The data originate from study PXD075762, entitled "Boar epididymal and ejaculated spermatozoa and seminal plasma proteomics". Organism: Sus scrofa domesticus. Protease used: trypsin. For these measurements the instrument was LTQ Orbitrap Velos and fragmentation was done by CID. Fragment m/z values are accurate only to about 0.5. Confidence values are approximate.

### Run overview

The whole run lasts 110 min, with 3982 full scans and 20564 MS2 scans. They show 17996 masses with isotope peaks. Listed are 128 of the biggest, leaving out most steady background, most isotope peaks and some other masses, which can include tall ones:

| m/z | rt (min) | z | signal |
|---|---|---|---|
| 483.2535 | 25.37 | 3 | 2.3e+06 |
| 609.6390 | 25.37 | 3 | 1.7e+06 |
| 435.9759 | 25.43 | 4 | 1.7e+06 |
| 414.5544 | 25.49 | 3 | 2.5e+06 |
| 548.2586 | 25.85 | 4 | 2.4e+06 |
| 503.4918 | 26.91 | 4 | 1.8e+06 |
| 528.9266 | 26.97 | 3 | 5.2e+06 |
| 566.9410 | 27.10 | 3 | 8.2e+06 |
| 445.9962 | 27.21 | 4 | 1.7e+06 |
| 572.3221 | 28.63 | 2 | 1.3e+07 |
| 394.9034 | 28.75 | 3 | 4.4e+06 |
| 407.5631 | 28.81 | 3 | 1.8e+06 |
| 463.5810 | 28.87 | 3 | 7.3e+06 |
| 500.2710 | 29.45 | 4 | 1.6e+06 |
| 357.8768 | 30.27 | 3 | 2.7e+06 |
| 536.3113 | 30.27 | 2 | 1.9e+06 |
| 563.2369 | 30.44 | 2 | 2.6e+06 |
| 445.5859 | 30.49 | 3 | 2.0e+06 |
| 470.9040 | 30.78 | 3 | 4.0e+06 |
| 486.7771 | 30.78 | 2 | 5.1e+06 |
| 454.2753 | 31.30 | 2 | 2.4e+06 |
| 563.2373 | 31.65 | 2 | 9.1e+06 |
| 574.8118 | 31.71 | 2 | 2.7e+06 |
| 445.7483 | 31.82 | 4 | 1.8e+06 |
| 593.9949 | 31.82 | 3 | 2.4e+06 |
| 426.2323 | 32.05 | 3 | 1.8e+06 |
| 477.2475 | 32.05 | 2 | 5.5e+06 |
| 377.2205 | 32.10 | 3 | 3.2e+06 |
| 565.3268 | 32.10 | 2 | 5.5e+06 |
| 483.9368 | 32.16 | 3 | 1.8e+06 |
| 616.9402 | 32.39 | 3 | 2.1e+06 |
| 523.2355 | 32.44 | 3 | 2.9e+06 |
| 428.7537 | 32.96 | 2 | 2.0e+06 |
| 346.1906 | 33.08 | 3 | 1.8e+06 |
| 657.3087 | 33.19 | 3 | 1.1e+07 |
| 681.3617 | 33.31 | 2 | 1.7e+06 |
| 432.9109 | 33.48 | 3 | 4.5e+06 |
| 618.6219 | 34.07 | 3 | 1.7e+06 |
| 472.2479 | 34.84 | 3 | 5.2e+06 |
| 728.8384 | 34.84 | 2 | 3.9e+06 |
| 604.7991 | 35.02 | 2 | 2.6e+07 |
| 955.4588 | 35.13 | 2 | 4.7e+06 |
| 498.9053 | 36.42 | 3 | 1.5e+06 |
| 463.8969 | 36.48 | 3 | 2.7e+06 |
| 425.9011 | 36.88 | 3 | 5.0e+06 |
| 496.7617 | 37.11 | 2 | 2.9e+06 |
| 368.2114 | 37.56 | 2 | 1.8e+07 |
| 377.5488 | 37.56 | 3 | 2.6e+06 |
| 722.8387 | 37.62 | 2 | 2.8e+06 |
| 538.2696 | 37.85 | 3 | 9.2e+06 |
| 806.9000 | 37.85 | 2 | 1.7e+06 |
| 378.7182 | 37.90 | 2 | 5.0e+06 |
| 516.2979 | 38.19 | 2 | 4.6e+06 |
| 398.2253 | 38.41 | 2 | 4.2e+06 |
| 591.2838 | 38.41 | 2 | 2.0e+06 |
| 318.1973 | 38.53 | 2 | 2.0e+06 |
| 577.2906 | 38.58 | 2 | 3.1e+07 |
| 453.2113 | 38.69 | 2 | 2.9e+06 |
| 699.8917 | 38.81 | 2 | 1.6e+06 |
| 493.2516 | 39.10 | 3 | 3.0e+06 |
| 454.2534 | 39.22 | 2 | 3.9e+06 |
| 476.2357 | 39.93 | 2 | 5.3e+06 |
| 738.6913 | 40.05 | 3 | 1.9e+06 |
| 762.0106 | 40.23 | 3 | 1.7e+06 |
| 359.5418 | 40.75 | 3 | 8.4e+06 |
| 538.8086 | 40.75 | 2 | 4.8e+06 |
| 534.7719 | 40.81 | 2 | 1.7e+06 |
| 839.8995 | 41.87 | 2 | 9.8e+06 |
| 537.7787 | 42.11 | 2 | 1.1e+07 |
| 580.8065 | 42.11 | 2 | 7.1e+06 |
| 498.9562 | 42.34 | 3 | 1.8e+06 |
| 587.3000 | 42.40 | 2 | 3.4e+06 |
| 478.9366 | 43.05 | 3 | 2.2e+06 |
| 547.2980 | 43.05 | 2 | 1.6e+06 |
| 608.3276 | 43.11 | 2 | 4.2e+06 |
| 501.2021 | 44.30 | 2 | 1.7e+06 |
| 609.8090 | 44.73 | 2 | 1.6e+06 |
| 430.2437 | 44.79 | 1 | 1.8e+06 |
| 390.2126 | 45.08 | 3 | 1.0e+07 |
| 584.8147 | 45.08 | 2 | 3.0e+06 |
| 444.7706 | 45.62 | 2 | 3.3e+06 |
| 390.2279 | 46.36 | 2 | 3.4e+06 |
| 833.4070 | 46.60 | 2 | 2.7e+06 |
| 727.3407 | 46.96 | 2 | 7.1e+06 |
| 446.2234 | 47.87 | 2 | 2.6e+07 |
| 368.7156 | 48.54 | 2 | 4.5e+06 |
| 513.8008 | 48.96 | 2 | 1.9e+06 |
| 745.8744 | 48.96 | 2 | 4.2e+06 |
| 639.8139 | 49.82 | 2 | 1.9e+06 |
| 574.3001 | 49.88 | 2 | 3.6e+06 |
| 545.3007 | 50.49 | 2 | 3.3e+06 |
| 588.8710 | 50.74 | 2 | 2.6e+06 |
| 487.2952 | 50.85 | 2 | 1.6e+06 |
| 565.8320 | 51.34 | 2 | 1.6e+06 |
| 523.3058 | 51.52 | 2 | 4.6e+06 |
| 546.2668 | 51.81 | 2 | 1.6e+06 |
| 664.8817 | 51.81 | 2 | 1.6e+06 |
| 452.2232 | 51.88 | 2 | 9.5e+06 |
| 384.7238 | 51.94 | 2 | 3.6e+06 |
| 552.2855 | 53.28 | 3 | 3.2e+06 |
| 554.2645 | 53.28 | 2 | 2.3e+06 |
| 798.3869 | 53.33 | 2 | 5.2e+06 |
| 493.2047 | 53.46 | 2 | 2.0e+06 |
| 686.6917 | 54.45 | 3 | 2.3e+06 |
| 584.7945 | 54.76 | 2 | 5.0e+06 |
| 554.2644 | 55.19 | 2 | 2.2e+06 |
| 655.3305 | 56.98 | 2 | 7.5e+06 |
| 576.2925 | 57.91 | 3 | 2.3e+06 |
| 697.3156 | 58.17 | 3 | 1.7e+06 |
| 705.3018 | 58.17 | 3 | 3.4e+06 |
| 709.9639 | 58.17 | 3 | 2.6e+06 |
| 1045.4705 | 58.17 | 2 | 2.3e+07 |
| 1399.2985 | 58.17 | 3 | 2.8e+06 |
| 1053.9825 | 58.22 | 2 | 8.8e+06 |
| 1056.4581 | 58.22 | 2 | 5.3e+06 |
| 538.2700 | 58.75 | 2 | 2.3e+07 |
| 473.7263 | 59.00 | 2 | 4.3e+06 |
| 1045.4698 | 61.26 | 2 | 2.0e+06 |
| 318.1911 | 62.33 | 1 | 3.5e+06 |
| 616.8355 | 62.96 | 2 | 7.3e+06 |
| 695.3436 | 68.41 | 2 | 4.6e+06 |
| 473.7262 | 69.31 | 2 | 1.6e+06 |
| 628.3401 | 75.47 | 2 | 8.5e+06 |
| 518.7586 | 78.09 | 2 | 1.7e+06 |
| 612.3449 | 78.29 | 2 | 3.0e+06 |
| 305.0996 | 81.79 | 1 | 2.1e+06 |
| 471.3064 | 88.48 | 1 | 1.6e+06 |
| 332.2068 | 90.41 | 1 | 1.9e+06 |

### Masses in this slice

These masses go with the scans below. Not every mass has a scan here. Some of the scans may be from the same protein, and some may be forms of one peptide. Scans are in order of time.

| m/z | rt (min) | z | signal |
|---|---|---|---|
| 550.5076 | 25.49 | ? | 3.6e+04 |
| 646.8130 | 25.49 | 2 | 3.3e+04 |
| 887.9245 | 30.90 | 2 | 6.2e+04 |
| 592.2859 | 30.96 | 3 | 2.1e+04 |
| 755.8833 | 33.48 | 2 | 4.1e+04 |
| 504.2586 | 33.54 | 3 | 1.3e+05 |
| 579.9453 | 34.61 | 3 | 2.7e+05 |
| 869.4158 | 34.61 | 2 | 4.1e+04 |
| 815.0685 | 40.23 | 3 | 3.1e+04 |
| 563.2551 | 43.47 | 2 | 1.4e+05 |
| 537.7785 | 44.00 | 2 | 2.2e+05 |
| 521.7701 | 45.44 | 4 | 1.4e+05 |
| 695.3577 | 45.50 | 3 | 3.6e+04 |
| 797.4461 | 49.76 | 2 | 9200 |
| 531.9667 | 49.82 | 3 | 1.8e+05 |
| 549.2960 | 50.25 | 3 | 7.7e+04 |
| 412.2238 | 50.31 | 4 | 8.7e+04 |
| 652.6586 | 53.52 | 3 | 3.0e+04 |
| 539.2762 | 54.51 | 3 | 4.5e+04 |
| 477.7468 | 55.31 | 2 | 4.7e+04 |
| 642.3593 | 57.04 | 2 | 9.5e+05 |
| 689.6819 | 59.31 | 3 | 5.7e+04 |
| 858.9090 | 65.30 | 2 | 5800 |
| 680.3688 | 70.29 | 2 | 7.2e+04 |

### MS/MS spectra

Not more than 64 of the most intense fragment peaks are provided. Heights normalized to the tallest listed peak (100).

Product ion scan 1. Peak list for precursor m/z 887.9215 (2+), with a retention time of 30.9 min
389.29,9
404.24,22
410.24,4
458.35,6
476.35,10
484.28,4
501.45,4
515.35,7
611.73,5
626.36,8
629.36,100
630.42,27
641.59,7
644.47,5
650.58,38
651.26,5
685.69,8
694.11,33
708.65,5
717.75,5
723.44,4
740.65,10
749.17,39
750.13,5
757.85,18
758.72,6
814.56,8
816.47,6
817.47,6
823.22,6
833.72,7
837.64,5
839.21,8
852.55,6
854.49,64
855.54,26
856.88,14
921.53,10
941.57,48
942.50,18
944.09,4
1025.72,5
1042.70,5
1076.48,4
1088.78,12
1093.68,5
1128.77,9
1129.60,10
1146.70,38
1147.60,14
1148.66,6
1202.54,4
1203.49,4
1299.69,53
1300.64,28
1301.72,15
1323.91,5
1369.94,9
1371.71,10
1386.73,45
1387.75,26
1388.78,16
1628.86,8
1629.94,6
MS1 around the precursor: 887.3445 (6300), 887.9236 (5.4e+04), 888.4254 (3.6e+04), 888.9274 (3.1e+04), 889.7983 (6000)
Candidates:
* FLQSPNM(ox)SPQPQGAEK | 0.99
Fragment ions:
389.29	b(3)
404.24	y(4)
458.35	b(4)-18
476.35	b(4)
515.35	y(5)-17
629.36	y(6)
630.42	y(6) 13C
650.58	y(12)^2+
694.11	y(13)^2+
749.17	y(14)-18^2+
757.85	y(14)^2+
814.56	y(15)^2+
816.47	b(7)-18
817.47	b(7)-17
837.64	y(8)-17
854.49	y(8)
855.54	y(8) 13C
921.53	b(8)
941.57	y(9)
942.50	y(9) 13C
1088.78	y(10)
1129.60	b(10)-17
1146.70	b(10)
1147.60	b(10) 13C
1202.54	y(11)
1299.69	y(12)
1300.64	y(12) 13C
1371.71	b(12)
1386.73	y(13)
1387.75	y(13) 13C
1628.86	b(15)
1629.94	b(15) 13C

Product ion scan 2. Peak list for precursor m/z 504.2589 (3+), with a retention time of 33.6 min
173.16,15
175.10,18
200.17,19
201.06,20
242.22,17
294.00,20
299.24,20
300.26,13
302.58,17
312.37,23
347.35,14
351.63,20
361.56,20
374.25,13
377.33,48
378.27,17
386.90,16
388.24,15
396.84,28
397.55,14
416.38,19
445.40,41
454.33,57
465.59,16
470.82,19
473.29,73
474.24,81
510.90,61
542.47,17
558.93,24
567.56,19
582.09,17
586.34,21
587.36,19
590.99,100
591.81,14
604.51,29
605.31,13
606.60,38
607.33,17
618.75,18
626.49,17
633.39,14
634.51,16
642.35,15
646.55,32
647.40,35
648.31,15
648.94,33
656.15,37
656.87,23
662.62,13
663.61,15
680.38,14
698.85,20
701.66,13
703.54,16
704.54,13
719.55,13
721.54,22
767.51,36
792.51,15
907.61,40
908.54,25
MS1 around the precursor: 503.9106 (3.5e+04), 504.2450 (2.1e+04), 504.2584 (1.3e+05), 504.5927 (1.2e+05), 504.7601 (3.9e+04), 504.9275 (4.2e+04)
Candidates:
* NIHQLDADLNTTR | 0.99
Fragment ions:
347.35	b(3)-18
361.56	b(6)^2+
377.33	y(3)
378.27	y(3) 13C
396.84	b(7)^2+
454.33	b(8)^2+
510.90	b(9)^2+
604.51	y(5)
605.31	y(5) 13C
606.60	b(5)
618.75	b(11)^2+
703.54	b(6)-18
719.55	y(6)
721.54	b(6)
792.51	b(7)
907.61	b(8)
908.54	b(8) 13C

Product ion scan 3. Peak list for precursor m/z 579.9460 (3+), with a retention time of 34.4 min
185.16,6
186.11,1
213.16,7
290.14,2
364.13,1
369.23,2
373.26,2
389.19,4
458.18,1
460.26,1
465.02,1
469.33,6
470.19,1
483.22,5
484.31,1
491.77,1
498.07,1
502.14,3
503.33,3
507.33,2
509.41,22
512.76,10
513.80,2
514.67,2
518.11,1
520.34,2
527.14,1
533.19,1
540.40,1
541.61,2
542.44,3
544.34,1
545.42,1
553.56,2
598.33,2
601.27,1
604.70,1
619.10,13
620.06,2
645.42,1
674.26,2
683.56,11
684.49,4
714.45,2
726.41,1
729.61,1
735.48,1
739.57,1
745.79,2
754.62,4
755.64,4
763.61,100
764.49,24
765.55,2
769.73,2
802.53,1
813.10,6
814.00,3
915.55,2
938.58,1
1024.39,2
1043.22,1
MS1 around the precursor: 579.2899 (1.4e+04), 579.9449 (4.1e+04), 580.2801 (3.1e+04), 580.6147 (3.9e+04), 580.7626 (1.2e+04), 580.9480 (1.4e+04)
Candidates:
* IVC(cam)EVLSSDHDGGPPR | 0.99
Fragment ions:
213.16	b(2)
373.26	b(3)
469.33	y(9)^2+
483.22	y(5)
484.31	y(5) 13C
502.14	b(4)
509.41	y(14)^3+
512.76	y(10)^2+
542.44	y(15)^3+
598.33	y(6)
619.10	y(12)^2+
683.56	y(13)^2+
714.45	b(6)
763.61	y(14)^2+
813.10	y(15)^2+

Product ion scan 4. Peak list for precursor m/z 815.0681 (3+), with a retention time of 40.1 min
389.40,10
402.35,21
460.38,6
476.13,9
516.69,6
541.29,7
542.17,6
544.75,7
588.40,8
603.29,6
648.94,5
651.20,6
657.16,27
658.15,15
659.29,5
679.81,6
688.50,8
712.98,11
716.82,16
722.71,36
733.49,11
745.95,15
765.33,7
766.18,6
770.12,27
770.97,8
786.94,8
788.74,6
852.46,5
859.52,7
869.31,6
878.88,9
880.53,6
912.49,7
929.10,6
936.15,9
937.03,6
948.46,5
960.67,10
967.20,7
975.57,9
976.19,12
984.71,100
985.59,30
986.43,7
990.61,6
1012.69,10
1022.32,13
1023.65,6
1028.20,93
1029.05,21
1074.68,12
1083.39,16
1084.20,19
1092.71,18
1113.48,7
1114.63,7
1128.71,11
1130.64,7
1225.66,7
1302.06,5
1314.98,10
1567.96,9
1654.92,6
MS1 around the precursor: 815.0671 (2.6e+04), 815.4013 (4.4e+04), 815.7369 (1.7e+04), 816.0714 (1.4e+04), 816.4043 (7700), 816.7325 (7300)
Compared with scan 1, this peptide measures about 668.35 Da heavier. Shared peaks include scan 1's b(3). Shifted by that mass, divided by the ion's charge: scan 1's y(12)^2+ to 984.71 (y(19)^2+ here), y(13)^2+ to 1028.20 (y(20)^2+ here).
Candidates:
* FLQSPNMSPQPQGAEKDSVPGTK | 0.99
Fragment ions:
389.40	b(3)
402.35	y(4)
516.69	y(10)^2+
588.40	y(6)
722.71	y(21)-18^3+
733.49	b(14)-18^2+
770.12	y(15)^2+
878.88	y(17)^2+
936.15	y(18)^2+
960.67	y(9)
975.57	y(19)-18^2+
984.71	y(19)^2+
1012.69	b(19)-18^2+
1028.20	y(20)^2+
1083.39	y(21)-18^2+
1130.64	b(10)

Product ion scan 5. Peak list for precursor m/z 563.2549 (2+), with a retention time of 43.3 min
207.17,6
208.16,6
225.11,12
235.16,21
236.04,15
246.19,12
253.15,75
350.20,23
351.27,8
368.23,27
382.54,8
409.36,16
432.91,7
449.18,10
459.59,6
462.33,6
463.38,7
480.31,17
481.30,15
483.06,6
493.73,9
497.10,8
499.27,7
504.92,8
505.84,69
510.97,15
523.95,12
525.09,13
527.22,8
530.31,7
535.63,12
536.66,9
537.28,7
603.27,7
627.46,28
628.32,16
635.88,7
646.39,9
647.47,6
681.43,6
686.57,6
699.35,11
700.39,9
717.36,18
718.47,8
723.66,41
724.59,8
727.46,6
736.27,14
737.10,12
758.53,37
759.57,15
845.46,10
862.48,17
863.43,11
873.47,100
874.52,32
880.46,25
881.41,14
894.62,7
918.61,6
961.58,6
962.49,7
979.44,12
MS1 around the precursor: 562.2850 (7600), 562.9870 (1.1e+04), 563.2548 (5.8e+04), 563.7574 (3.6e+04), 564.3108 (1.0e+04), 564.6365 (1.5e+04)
Candidates:
* DHDMFAYVK | 0.99
Fragment ions:
225.11	a(2)
235.16	b(2)-18
246.19	y(2)
253.15	b(2)
350.20	b(3)-18
368.23	b(3)
409.36	y(3)
462.33	y(4)-18
463.38	y(4)-17
480.31	y(4)
499.27	b(4)
505.84	y(8)^2+
627.46	y(5)
646.39	b(5)
699.35	b(6)-18
717.36	b(6)
718.47	b(6) 13C
758.53	y(6)
759.57	y(6) 13C
862.48	b(7)-18
863.43	b(7)-18 13C
873.47	y(7)
874.52	y(7) 13C
880.46	b(7)
881.41	b(7) 13C
961.58	b(8)-18
962.49	b(8)-17
979.44	b(8)

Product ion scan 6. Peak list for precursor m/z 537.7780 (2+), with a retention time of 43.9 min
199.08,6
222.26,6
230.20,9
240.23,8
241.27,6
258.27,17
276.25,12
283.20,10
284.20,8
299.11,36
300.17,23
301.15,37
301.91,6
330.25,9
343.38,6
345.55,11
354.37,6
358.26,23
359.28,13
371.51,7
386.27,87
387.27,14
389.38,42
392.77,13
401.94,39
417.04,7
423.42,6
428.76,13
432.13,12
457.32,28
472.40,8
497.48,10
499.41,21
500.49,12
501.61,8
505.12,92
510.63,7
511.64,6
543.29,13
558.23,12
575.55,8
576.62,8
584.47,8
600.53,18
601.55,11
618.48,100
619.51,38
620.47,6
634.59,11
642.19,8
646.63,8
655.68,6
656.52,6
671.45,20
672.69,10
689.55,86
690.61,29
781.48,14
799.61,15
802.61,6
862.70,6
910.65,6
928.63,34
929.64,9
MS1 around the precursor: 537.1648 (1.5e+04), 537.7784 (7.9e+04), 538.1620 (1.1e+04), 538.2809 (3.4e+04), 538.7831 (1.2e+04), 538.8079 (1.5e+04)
Candidates: none found

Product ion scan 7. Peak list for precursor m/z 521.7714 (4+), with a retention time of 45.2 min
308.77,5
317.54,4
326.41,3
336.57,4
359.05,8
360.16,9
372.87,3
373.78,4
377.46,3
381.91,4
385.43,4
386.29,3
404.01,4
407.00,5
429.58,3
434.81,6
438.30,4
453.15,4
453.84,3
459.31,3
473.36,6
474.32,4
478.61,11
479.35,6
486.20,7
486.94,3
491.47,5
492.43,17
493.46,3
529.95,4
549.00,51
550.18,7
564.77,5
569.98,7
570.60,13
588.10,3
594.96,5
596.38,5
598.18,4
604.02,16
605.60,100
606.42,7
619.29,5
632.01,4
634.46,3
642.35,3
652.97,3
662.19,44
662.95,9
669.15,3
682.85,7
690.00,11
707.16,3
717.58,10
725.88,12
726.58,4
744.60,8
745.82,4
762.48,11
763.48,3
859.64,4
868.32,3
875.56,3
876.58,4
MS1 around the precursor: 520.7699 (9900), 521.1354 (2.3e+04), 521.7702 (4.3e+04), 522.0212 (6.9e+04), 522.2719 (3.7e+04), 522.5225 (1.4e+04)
Candidates:
* QFTPC(cam)QLLIDHASSPNKK | 0.99
Fragment ions:
360.16	b(3)-17
478.61	y(13)-18^3+ or y(13)-17^3+
486.20	y(4)
492.43	y(9)^2+
549.00	y(10)^2+
604.02	y(16)^3+
605.60	y(11)^2+
662.19	y(12)^2+
725.88	y(13)^2+
762.48	b(6)
763.48	b(6) 13C
875.56	b(7)

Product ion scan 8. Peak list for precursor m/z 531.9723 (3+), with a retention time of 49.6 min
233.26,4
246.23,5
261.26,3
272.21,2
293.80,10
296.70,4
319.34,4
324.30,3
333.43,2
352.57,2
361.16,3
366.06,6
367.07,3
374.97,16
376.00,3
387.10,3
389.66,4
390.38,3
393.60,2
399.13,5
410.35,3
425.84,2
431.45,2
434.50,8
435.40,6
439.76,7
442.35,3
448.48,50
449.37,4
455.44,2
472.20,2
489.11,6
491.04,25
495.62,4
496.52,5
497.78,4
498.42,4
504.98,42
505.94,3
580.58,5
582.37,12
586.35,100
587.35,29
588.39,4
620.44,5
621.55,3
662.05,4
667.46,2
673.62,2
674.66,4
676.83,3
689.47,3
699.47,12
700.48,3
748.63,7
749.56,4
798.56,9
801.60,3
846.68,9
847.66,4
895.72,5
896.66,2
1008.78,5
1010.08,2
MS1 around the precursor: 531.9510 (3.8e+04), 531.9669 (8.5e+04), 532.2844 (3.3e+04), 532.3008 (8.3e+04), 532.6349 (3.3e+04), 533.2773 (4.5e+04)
Candidates:
* PGRVPLQFLPNEAR | 0.90
Fragment ions:
246.23	y(2)
293.80	y(5)^2+
374.97	b(7)^2+
410.35	b(4)
448.48	b(8)^2+
504.98	b(9)^2+
586.35	y(5)
587.35	y(5) 13C
620.44	b(6)
699.47	y(6)
700.48	y(6) 13C
748.63	b(7)
749.56	b(7) 13C
846.68	y(7)
847.66	y(7) 13C
895.72	b(8)
896.66	b(8) 13C
1008.78	b(9)

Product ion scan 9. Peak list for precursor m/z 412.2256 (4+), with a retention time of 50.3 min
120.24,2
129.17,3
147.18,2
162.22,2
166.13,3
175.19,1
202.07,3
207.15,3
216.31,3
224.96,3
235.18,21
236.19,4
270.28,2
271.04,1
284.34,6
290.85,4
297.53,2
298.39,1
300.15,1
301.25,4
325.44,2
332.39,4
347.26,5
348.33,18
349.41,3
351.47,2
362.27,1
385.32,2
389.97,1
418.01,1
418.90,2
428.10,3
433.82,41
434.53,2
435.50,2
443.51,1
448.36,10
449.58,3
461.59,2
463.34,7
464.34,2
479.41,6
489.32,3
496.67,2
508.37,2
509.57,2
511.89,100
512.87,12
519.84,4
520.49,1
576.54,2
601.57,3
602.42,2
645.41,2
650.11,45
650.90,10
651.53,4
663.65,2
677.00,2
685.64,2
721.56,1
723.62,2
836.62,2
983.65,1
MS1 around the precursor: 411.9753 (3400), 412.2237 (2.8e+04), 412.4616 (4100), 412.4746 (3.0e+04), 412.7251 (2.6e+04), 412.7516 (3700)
Candidates:
* LPHPYLDFSKPGFK | 0.99
Fragment ions:
129.17	y(1)-18
332.39	y(6)^2+
348.33	b(3)
418.90	b(7)^2+
433.82	y(11)^3+
448.36	y(4)
463.34	y(8)^2+
511.89	y(13)^3+
519.84	y(9)^2+
601.57	y(10)^2+
650.11	y(11)^2+
677.00	b(12)^2+

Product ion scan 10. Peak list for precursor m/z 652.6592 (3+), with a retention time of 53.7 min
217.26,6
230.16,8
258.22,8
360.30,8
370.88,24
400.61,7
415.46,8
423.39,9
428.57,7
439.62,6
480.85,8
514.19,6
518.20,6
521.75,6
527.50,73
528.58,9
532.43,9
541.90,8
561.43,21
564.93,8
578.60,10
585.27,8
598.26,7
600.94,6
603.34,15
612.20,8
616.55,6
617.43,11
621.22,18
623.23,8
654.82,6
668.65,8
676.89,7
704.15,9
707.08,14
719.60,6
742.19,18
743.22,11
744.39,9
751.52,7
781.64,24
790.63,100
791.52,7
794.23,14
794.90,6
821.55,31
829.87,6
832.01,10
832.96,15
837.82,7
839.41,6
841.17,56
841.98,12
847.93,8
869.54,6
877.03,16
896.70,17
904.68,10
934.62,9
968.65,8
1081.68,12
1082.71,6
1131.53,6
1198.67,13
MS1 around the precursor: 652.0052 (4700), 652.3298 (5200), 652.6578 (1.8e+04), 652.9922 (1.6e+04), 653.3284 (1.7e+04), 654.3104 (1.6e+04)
Candidates:
* QFTPC(cam)QLLIDHASSPNK | 0.99
Fragment ions:
258.22	b(2)-18
370.88	y(7)^2+
514.19	y(5)-18
527.50	y(14)^3+
532.43	y(5) or y(10)-18^2+
585.27	y(6)-18
603.34	y(6)
742.19	y(13)^2+
781.64	y(14)-18^2+
790.63	y(14)^2+
832.01	y(15)-18^2+
839.41	b(15)-18^2+
841.17	y(15)^2+
896.70	b(16)-18^2+
968.65	y(9)
1081.68	y(10)
1082.71	y(10) 13C
1198.67	b(10)-18

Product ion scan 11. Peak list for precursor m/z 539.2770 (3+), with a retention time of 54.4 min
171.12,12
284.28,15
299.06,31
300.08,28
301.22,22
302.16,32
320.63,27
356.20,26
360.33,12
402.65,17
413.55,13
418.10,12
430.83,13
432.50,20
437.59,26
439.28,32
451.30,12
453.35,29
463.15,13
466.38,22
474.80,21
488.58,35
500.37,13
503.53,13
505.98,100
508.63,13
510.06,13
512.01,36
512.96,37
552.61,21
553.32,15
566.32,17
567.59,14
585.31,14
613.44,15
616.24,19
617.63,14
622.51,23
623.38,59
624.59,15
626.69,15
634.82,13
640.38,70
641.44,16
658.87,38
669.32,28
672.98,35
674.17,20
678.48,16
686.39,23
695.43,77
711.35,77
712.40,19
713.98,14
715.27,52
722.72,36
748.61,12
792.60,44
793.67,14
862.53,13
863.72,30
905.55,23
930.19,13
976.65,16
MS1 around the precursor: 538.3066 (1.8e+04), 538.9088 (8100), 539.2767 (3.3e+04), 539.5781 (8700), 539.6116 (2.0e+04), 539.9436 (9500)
Candidates:
* LIIHADELAQM(ox)W(diox)K | 0.80
* another sequence or form | 0.20
Fragment ions:
453.35	b(8)^2+
488.58	b(9)^2+
512.01	y(3)
626.69	b(11)^2+
640.38	y(4)
641.44	y(4) 13C
695.43	y(11)^2+
711.35	y(5)
712.40	y(5) 13C
792.60	b(7)
793.67	b(7) 13C
905.55	b(8)
976.65	b(9)

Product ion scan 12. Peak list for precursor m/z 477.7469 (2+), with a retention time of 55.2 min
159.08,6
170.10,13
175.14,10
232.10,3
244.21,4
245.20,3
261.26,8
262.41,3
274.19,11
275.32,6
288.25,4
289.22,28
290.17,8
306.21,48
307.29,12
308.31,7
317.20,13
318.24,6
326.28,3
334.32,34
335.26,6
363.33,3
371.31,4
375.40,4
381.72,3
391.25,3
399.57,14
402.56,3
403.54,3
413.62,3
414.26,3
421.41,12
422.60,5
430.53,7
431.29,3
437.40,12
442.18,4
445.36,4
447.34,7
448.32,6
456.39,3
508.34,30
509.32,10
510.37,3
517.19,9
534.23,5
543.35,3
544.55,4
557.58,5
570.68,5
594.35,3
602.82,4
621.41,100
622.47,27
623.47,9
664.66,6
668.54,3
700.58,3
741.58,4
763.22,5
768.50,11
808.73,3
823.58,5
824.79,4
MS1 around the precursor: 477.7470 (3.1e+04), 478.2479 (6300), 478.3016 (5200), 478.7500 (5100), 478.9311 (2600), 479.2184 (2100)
Candidates:
* WFLSM(ox)VR | 0.99
Fragment ions:
175.14	y(1)
274.19	y(2)
306.21	a(2)
317.20	b(2)-17
334.32	b(2)
421.41	y(3)
447.34	b(3)
508.34	y(4)
509.32	y(4) 13C
621.41	y(5)
622.47	y(5) 13C
768.50	y(6)

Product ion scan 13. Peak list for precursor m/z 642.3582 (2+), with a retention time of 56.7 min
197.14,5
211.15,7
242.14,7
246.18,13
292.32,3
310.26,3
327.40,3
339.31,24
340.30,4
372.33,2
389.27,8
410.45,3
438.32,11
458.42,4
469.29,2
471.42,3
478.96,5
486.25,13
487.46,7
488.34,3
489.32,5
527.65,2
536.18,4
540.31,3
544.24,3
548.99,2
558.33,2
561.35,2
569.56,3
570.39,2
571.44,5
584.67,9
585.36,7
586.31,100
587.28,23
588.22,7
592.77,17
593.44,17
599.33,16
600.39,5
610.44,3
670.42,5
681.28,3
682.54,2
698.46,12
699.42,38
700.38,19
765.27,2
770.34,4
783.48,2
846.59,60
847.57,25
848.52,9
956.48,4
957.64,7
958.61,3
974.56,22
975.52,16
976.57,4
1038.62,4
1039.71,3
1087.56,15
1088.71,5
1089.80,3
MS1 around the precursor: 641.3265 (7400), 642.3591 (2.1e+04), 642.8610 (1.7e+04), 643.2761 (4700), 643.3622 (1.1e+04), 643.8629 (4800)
Compared with scan 8, the neutral mass is about 310.19 Da lighter. The peaks in common include scan 8's y(2), y(5), y(6) and y(7). Shifted by that mass: that scan's b(6) to 310.26 (b(3) here), b(7) to 438.32 (b(4) here), b(8) to 585.36 (b(5) here), b(9) to 698.46 (b(6) here).
Candidates:
* VPLQFLPNEAR | 0.99
Fragment ions:
197.14	b(2)
246.18	y(2)
292.32	b(3)-18
310.26	b(3)
438.32	b(4)
489.32	y(4)
585.36	b(5)
586.31	y(5)
587.28	y(5) 13C
592.77	y(10)^2+
670.42	a(6)
698.46	b(6)
699.42	y(6)
700.38	y(6) 13C
846.59	y(7)
847.57	y(7) 13C
956.48	y(8)-18
974.56	y(8)
975.52	y(8) 13C
1038.62	b(9)
1039.71	b(9) 13C
1087.56	y(9)
1088.71	y(9) 13C

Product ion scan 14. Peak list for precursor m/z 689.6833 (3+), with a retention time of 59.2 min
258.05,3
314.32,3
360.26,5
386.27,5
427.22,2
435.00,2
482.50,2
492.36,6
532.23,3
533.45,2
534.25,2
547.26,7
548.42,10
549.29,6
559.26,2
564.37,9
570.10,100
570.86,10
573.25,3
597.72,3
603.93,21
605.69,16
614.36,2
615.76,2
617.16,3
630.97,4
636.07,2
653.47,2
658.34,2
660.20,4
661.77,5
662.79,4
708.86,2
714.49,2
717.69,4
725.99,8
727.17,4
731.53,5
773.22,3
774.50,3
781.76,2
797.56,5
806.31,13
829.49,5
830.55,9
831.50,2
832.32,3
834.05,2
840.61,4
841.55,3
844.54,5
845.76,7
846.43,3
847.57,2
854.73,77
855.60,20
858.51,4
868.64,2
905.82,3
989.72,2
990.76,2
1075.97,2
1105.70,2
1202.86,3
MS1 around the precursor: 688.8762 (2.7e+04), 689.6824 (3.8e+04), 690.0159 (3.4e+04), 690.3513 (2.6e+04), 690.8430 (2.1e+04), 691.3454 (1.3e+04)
Compared with scan 7, this peptide measures about 17.03 Da lighter. The peaks in common include that scan's y(9)^2+, y(11)^2+, y(13)^2+ and y(16)^3+. Shifted by that mass: scan 7's b(7) to 858.51.
Candidates:
* (pyro)-QFTPC(cam)QLLIDHASSPNKK | 0.99
Fragment ions:
360.26	b(3)
492.36	y(9)^2+
570.10	y(15)^3+
603.93	y(16)^3+
605.69	y(11)^2+
725.99	y(13)^2+
731.53	y(7)
806.31	y(14)^2+
830.55	a(7)
854.73	y(15)^2+
858.51	b(7)
868.64	y(8)

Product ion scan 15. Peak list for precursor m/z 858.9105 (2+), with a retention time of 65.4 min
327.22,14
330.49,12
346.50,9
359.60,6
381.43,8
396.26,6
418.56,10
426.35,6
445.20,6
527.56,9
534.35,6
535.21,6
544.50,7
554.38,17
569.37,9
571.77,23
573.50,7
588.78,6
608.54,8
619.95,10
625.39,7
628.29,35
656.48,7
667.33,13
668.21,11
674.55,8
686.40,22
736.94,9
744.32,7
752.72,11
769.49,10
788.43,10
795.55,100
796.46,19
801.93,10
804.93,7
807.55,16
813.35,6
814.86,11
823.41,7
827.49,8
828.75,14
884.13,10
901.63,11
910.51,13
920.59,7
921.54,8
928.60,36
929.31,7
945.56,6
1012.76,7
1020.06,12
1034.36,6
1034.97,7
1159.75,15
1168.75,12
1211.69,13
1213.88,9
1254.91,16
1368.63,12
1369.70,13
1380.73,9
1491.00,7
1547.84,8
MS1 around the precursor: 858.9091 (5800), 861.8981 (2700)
Candidates: unidentified

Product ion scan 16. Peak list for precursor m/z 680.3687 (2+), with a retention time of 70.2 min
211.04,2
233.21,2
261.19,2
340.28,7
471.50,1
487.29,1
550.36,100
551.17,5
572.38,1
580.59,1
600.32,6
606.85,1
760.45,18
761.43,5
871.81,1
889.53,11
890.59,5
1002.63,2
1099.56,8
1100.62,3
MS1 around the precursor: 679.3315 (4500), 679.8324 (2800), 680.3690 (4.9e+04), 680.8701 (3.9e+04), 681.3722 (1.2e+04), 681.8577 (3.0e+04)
Candidates:
* FLPLEPW(diox)QIGK | 0.85
* another sequence or form | 0.15
Fragment ions:
233.21	a(2)
261.19	b(2)
340.28	b(3)-18
550.36	y(9)^2+
600.32	b(5)
760.45	y(6)
761.43	y(6) 13C
889.53	y(7)
890.59	y(7) 13C
1099.56	y(9)
1100.62	y(9) 13C

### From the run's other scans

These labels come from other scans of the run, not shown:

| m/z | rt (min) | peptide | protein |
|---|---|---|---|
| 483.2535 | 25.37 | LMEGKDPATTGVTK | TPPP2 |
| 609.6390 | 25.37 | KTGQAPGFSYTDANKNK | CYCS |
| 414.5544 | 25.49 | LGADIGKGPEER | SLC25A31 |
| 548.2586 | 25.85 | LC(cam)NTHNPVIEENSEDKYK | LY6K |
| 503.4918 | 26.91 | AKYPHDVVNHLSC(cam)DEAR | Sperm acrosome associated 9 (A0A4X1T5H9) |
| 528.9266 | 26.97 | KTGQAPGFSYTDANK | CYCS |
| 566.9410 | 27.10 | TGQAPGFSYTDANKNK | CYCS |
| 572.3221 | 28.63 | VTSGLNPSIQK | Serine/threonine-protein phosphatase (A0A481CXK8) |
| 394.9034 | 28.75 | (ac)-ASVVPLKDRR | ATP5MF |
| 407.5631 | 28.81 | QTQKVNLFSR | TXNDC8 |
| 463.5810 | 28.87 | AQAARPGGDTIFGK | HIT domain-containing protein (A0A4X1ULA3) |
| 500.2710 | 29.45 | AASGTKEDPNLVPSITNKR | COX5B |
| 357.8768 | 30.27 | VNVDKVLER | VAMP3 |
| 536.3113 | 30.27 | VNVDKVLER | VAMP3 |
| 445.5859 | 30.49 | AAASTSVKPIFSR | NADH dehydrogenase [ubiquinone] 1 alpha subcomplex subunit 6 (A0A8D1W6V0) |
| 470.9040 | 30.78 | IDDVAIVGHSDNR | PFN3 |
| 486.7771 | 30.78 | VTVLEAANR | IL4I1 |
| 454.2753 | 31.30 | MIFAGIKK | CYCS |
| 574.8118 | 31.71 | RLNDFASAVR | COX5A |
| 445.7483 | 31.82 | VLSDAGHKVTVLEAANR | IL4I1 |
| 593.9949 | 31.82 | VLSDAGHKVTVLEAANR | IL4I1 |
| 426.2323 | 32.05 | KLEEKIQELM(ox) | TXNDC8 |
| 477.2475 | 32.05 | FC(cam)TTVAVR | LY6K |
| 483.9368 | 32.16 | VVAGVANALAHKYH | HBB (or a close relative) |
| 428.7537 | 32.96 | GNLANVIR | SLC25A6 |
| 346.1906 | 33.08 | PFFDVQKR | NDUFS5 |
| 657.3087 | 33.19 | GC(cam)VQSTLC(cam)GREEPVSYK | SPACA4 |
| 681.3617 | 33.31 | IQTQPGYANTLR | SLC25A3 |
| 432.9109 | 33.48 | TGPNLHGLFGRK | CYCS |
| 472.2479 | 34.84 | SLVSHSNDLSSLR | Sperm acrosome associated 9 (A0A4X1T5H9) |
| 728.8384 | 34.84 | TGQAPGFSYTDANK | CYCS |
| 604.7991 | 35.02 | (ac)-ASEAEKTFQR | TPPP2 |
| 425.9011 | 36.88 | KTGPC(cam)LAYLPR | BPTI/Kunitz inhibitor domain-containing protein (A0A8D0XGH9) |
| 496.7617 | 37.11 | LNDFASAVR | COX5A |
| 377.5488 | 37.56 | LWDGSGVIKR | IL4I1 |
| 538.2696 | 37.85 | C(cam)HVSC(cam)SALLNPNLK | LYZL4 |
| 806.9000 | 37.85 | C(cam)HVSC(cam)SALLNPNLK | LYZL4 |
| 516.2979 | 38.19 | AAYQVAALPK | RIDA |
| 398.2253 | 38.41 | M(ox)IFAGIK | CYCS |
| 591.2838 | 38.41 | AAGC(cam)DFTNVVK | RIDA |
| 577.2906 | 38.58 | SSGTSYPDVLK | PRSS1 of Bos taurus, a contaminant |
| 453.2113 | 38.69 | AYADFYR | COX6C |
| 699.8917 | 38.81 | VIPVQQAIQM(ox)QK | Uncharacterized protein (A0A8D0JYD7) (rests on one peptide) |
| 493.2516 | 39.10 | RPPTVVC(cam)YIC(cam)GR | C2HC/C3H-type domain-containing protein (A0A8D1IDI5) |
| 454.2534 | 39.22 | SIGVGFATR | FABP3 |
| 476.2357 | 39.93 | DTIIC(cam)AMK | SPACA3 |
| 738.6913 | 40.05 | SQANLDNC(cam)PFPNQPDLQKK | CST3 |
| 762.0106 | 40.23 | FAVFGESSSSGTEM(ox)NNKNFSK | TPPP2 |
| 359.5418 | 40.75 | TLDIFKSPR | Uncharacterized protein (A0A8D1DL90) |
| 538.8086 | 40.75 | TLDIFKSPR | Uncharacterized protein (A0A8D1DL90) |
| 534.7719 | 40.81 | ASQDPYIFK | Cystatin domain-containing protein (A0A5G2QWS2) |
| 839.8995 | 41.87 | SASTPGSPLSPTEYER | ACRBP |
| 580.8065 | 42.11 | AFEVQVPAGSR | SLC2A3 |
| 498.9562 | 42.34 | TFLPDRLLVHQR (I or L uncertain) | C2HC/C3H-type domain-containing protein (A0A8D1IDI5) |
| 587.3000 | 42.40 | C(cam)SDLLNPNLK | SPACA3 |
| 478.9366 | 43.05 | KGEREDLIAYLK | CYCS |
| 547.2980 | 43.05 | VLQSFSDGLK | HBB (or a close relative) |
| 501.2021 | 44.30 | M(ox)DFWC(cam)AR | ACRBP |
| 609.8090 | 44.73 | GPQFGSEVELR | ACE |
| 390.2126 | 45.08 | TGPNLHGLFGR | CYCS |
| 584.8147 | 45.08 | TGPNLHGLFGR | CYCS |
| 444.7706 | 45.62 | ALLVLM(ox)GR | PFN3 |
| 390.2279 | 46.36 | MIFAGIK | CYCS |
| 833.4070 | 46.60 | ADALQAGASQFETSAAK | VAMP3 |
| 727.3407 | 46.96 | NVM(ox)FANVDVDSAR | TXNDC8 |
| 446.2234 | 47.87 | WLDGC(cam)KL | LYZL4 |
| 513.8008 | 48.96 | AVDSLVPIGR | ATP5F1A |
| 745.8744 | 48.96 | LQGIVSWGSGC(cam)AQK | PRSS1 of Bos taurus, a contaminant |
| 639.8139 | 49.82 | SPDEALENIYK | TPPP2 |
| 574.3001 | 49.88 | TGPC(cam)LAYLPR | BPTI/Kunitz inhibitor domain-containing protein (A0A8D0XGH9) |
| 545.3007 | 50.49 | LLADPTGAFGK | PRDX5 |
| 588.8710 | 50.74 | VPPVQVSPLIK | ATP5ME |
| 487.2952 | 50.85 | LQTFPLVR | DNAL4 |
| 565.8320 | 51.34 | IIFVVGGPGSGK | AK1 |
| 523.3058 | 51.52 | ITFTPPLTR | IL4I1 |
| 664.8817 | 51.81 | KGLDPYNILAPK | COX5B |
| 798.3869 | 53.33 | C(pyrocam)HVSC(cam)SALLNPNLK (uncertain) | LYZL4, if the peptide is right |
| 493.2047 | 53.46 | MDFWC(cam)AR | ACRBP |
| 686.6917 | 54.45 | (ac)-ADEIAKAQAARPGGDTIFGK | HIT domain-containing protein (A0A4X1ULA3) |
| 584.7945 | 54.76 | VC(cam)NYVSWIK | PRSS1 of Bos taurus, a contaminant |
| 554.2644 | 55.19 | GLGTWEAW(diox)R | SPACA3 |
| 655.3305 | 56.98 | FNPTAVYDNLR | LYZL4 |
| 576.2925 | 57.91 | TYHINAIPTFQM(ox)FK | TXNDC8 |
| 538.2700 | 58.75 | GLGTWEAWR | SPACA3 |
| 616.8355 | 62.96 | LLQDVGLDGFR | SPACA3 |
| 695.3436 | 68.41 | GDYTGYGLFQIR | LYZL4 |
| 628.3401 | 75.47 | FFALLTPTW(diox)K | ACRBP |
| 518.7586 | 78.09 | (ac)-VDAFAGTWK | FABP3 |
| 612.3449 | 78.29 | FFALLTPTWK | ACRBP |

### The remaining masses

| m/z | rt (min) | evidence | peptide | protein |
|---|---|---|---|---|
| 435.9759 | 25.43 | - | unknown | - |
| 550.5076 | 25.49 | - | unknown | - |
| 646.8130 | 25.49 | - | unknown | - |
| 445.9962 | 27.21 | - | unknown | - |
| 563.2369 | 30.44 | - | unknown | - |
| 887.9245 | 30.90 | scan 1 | FLQSPNM(ox)SPQPQGAEK | Spermatogenesis associated 32 (A0A8D1KCP9) |
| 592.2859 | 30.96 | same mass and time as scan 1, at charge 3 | FLQSPNM(ox)SPQPQGAEK | Spermatogenesis associated 32 (A0A8D1KCP9) |
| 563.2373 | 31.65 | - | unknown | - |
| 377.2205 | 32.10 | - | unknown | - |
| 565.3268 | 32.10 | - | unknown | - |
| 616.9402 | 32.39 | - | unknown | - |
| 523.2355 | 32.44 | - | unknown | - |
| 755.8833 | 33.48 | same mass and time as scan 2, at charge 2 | NIHQLDADLNTTR | SPATA18 |
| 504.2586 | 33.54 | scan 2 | NIHQLDADLNTTR | SPATA18 |
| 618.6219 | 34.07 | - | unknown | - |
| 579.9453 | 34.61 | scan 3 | IVC(cam)EVLSSDHDGGPPR | ROPN1 |
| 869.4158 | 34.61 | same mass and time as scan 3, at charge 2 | IVC(cam)EVLSSDHDGGPPR | ROPN1 |
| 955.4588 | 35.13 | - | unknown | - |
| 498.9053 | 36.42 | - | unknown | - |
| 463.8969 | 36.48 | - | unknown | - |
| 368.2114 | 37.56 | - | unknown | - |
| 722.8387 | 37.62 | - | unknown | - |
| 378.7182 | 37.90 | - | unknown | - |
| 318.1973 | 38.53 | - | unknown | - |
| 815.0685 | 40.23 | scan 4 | FLQSPNMSPQPQGAEKDSVPGTK | Spermatogenesis associated 32 (A0A8D1KCP9) |
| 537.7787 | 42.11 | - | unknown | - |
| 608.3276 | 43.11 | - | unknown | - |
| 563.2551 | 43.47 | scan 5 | DHDMFAYVK | NDUFC2 |
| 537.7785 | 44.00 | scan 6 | unknown | - |
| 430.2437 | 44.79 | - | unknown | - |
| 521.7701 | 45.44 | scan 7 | QFTPC(cam)QLLIDHASSPNKK | HADHA |
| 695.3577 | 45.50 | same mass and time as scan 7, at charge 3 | QFTPC(cam)QLLIDHASSPNKK | HADHA |
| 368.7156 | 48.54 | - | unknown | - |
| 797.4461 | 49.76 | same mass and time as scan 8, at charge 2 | PGRVPLQFLPNEAR | NDUFC2 |
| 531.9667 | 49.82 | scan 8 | PGRVPLQFLPNEAR | NDUFC2 |
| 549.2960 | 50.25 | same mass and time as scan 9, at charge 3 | LPHPYLDFSKPGFK | Spermatogenesis associated 32 (A0A8D1KCP9) |
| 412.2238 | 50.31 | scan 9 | LPHPYLDFSKPGFK | Spermatogenesis associated 32 (A0A8D1KCP9) |
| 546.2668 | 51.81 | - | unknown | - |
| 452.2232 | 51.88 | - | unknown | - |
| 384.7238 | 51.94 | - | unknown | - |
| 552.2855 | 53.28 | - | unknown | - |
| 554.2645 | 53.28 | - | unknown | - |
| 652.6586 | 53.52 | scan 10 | QFTPC(cam)QLLIDHASSPNK | HADHA |
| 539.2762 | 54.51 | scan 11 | LIIHADELAQM(ox)W(diox)K (uncertain) | ROPN1, if the peptide is right |
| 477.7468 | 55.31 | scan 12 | WFLSM(ox)VR | PLCZ |
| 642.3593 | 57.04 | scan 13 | VPLQFLPNEAR | NDUFC2 |
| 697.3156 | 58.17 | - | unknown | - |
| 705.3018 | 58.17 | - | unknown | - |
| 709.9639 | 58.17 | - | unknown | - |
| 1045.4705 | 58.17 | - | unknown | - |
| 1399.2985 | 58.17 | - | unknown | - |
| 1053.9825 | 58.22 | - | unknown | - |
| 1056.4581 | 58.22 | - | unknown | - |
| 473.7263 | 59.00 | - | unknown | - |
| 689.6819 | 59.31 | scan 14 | (pyro)-QFTPC(cam)QLLIDHASSPNKK | HADHA |
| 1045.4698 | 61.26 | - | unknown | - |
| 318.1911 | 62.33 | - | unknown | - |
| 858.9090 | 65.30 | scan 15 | unknown | - |
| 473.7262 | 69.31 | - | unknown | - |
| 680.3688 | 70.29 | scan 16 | FLPLEPW(diox)QIGK | DDT |
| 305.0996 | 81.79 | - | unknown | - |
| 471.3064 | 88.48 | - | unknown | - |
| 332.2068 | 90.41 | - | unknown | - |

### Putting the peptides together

- Scans 1, 4 and 9: 3 peptides of Spermatogenesis associated 32 (A0A8D1KCP9). These scans cover residues 272-285 and 295-317 of its 338 residues.
- Scans 5, 8 and 13: 3 peptides of NADH dehydrogenase [ubiquinone] 1 subunit C2 (NDUFC2, A0A4X1UCN9). These scans cover residues 8-21 and 89-97 of its 122 residues.
- Scans 7, 10 and 14: 2 peptides of Trifunctional enzyme subunit alpha, mitochondrial (HADHA, Q29554). These scans cover residues 743-760 of its 763 residues.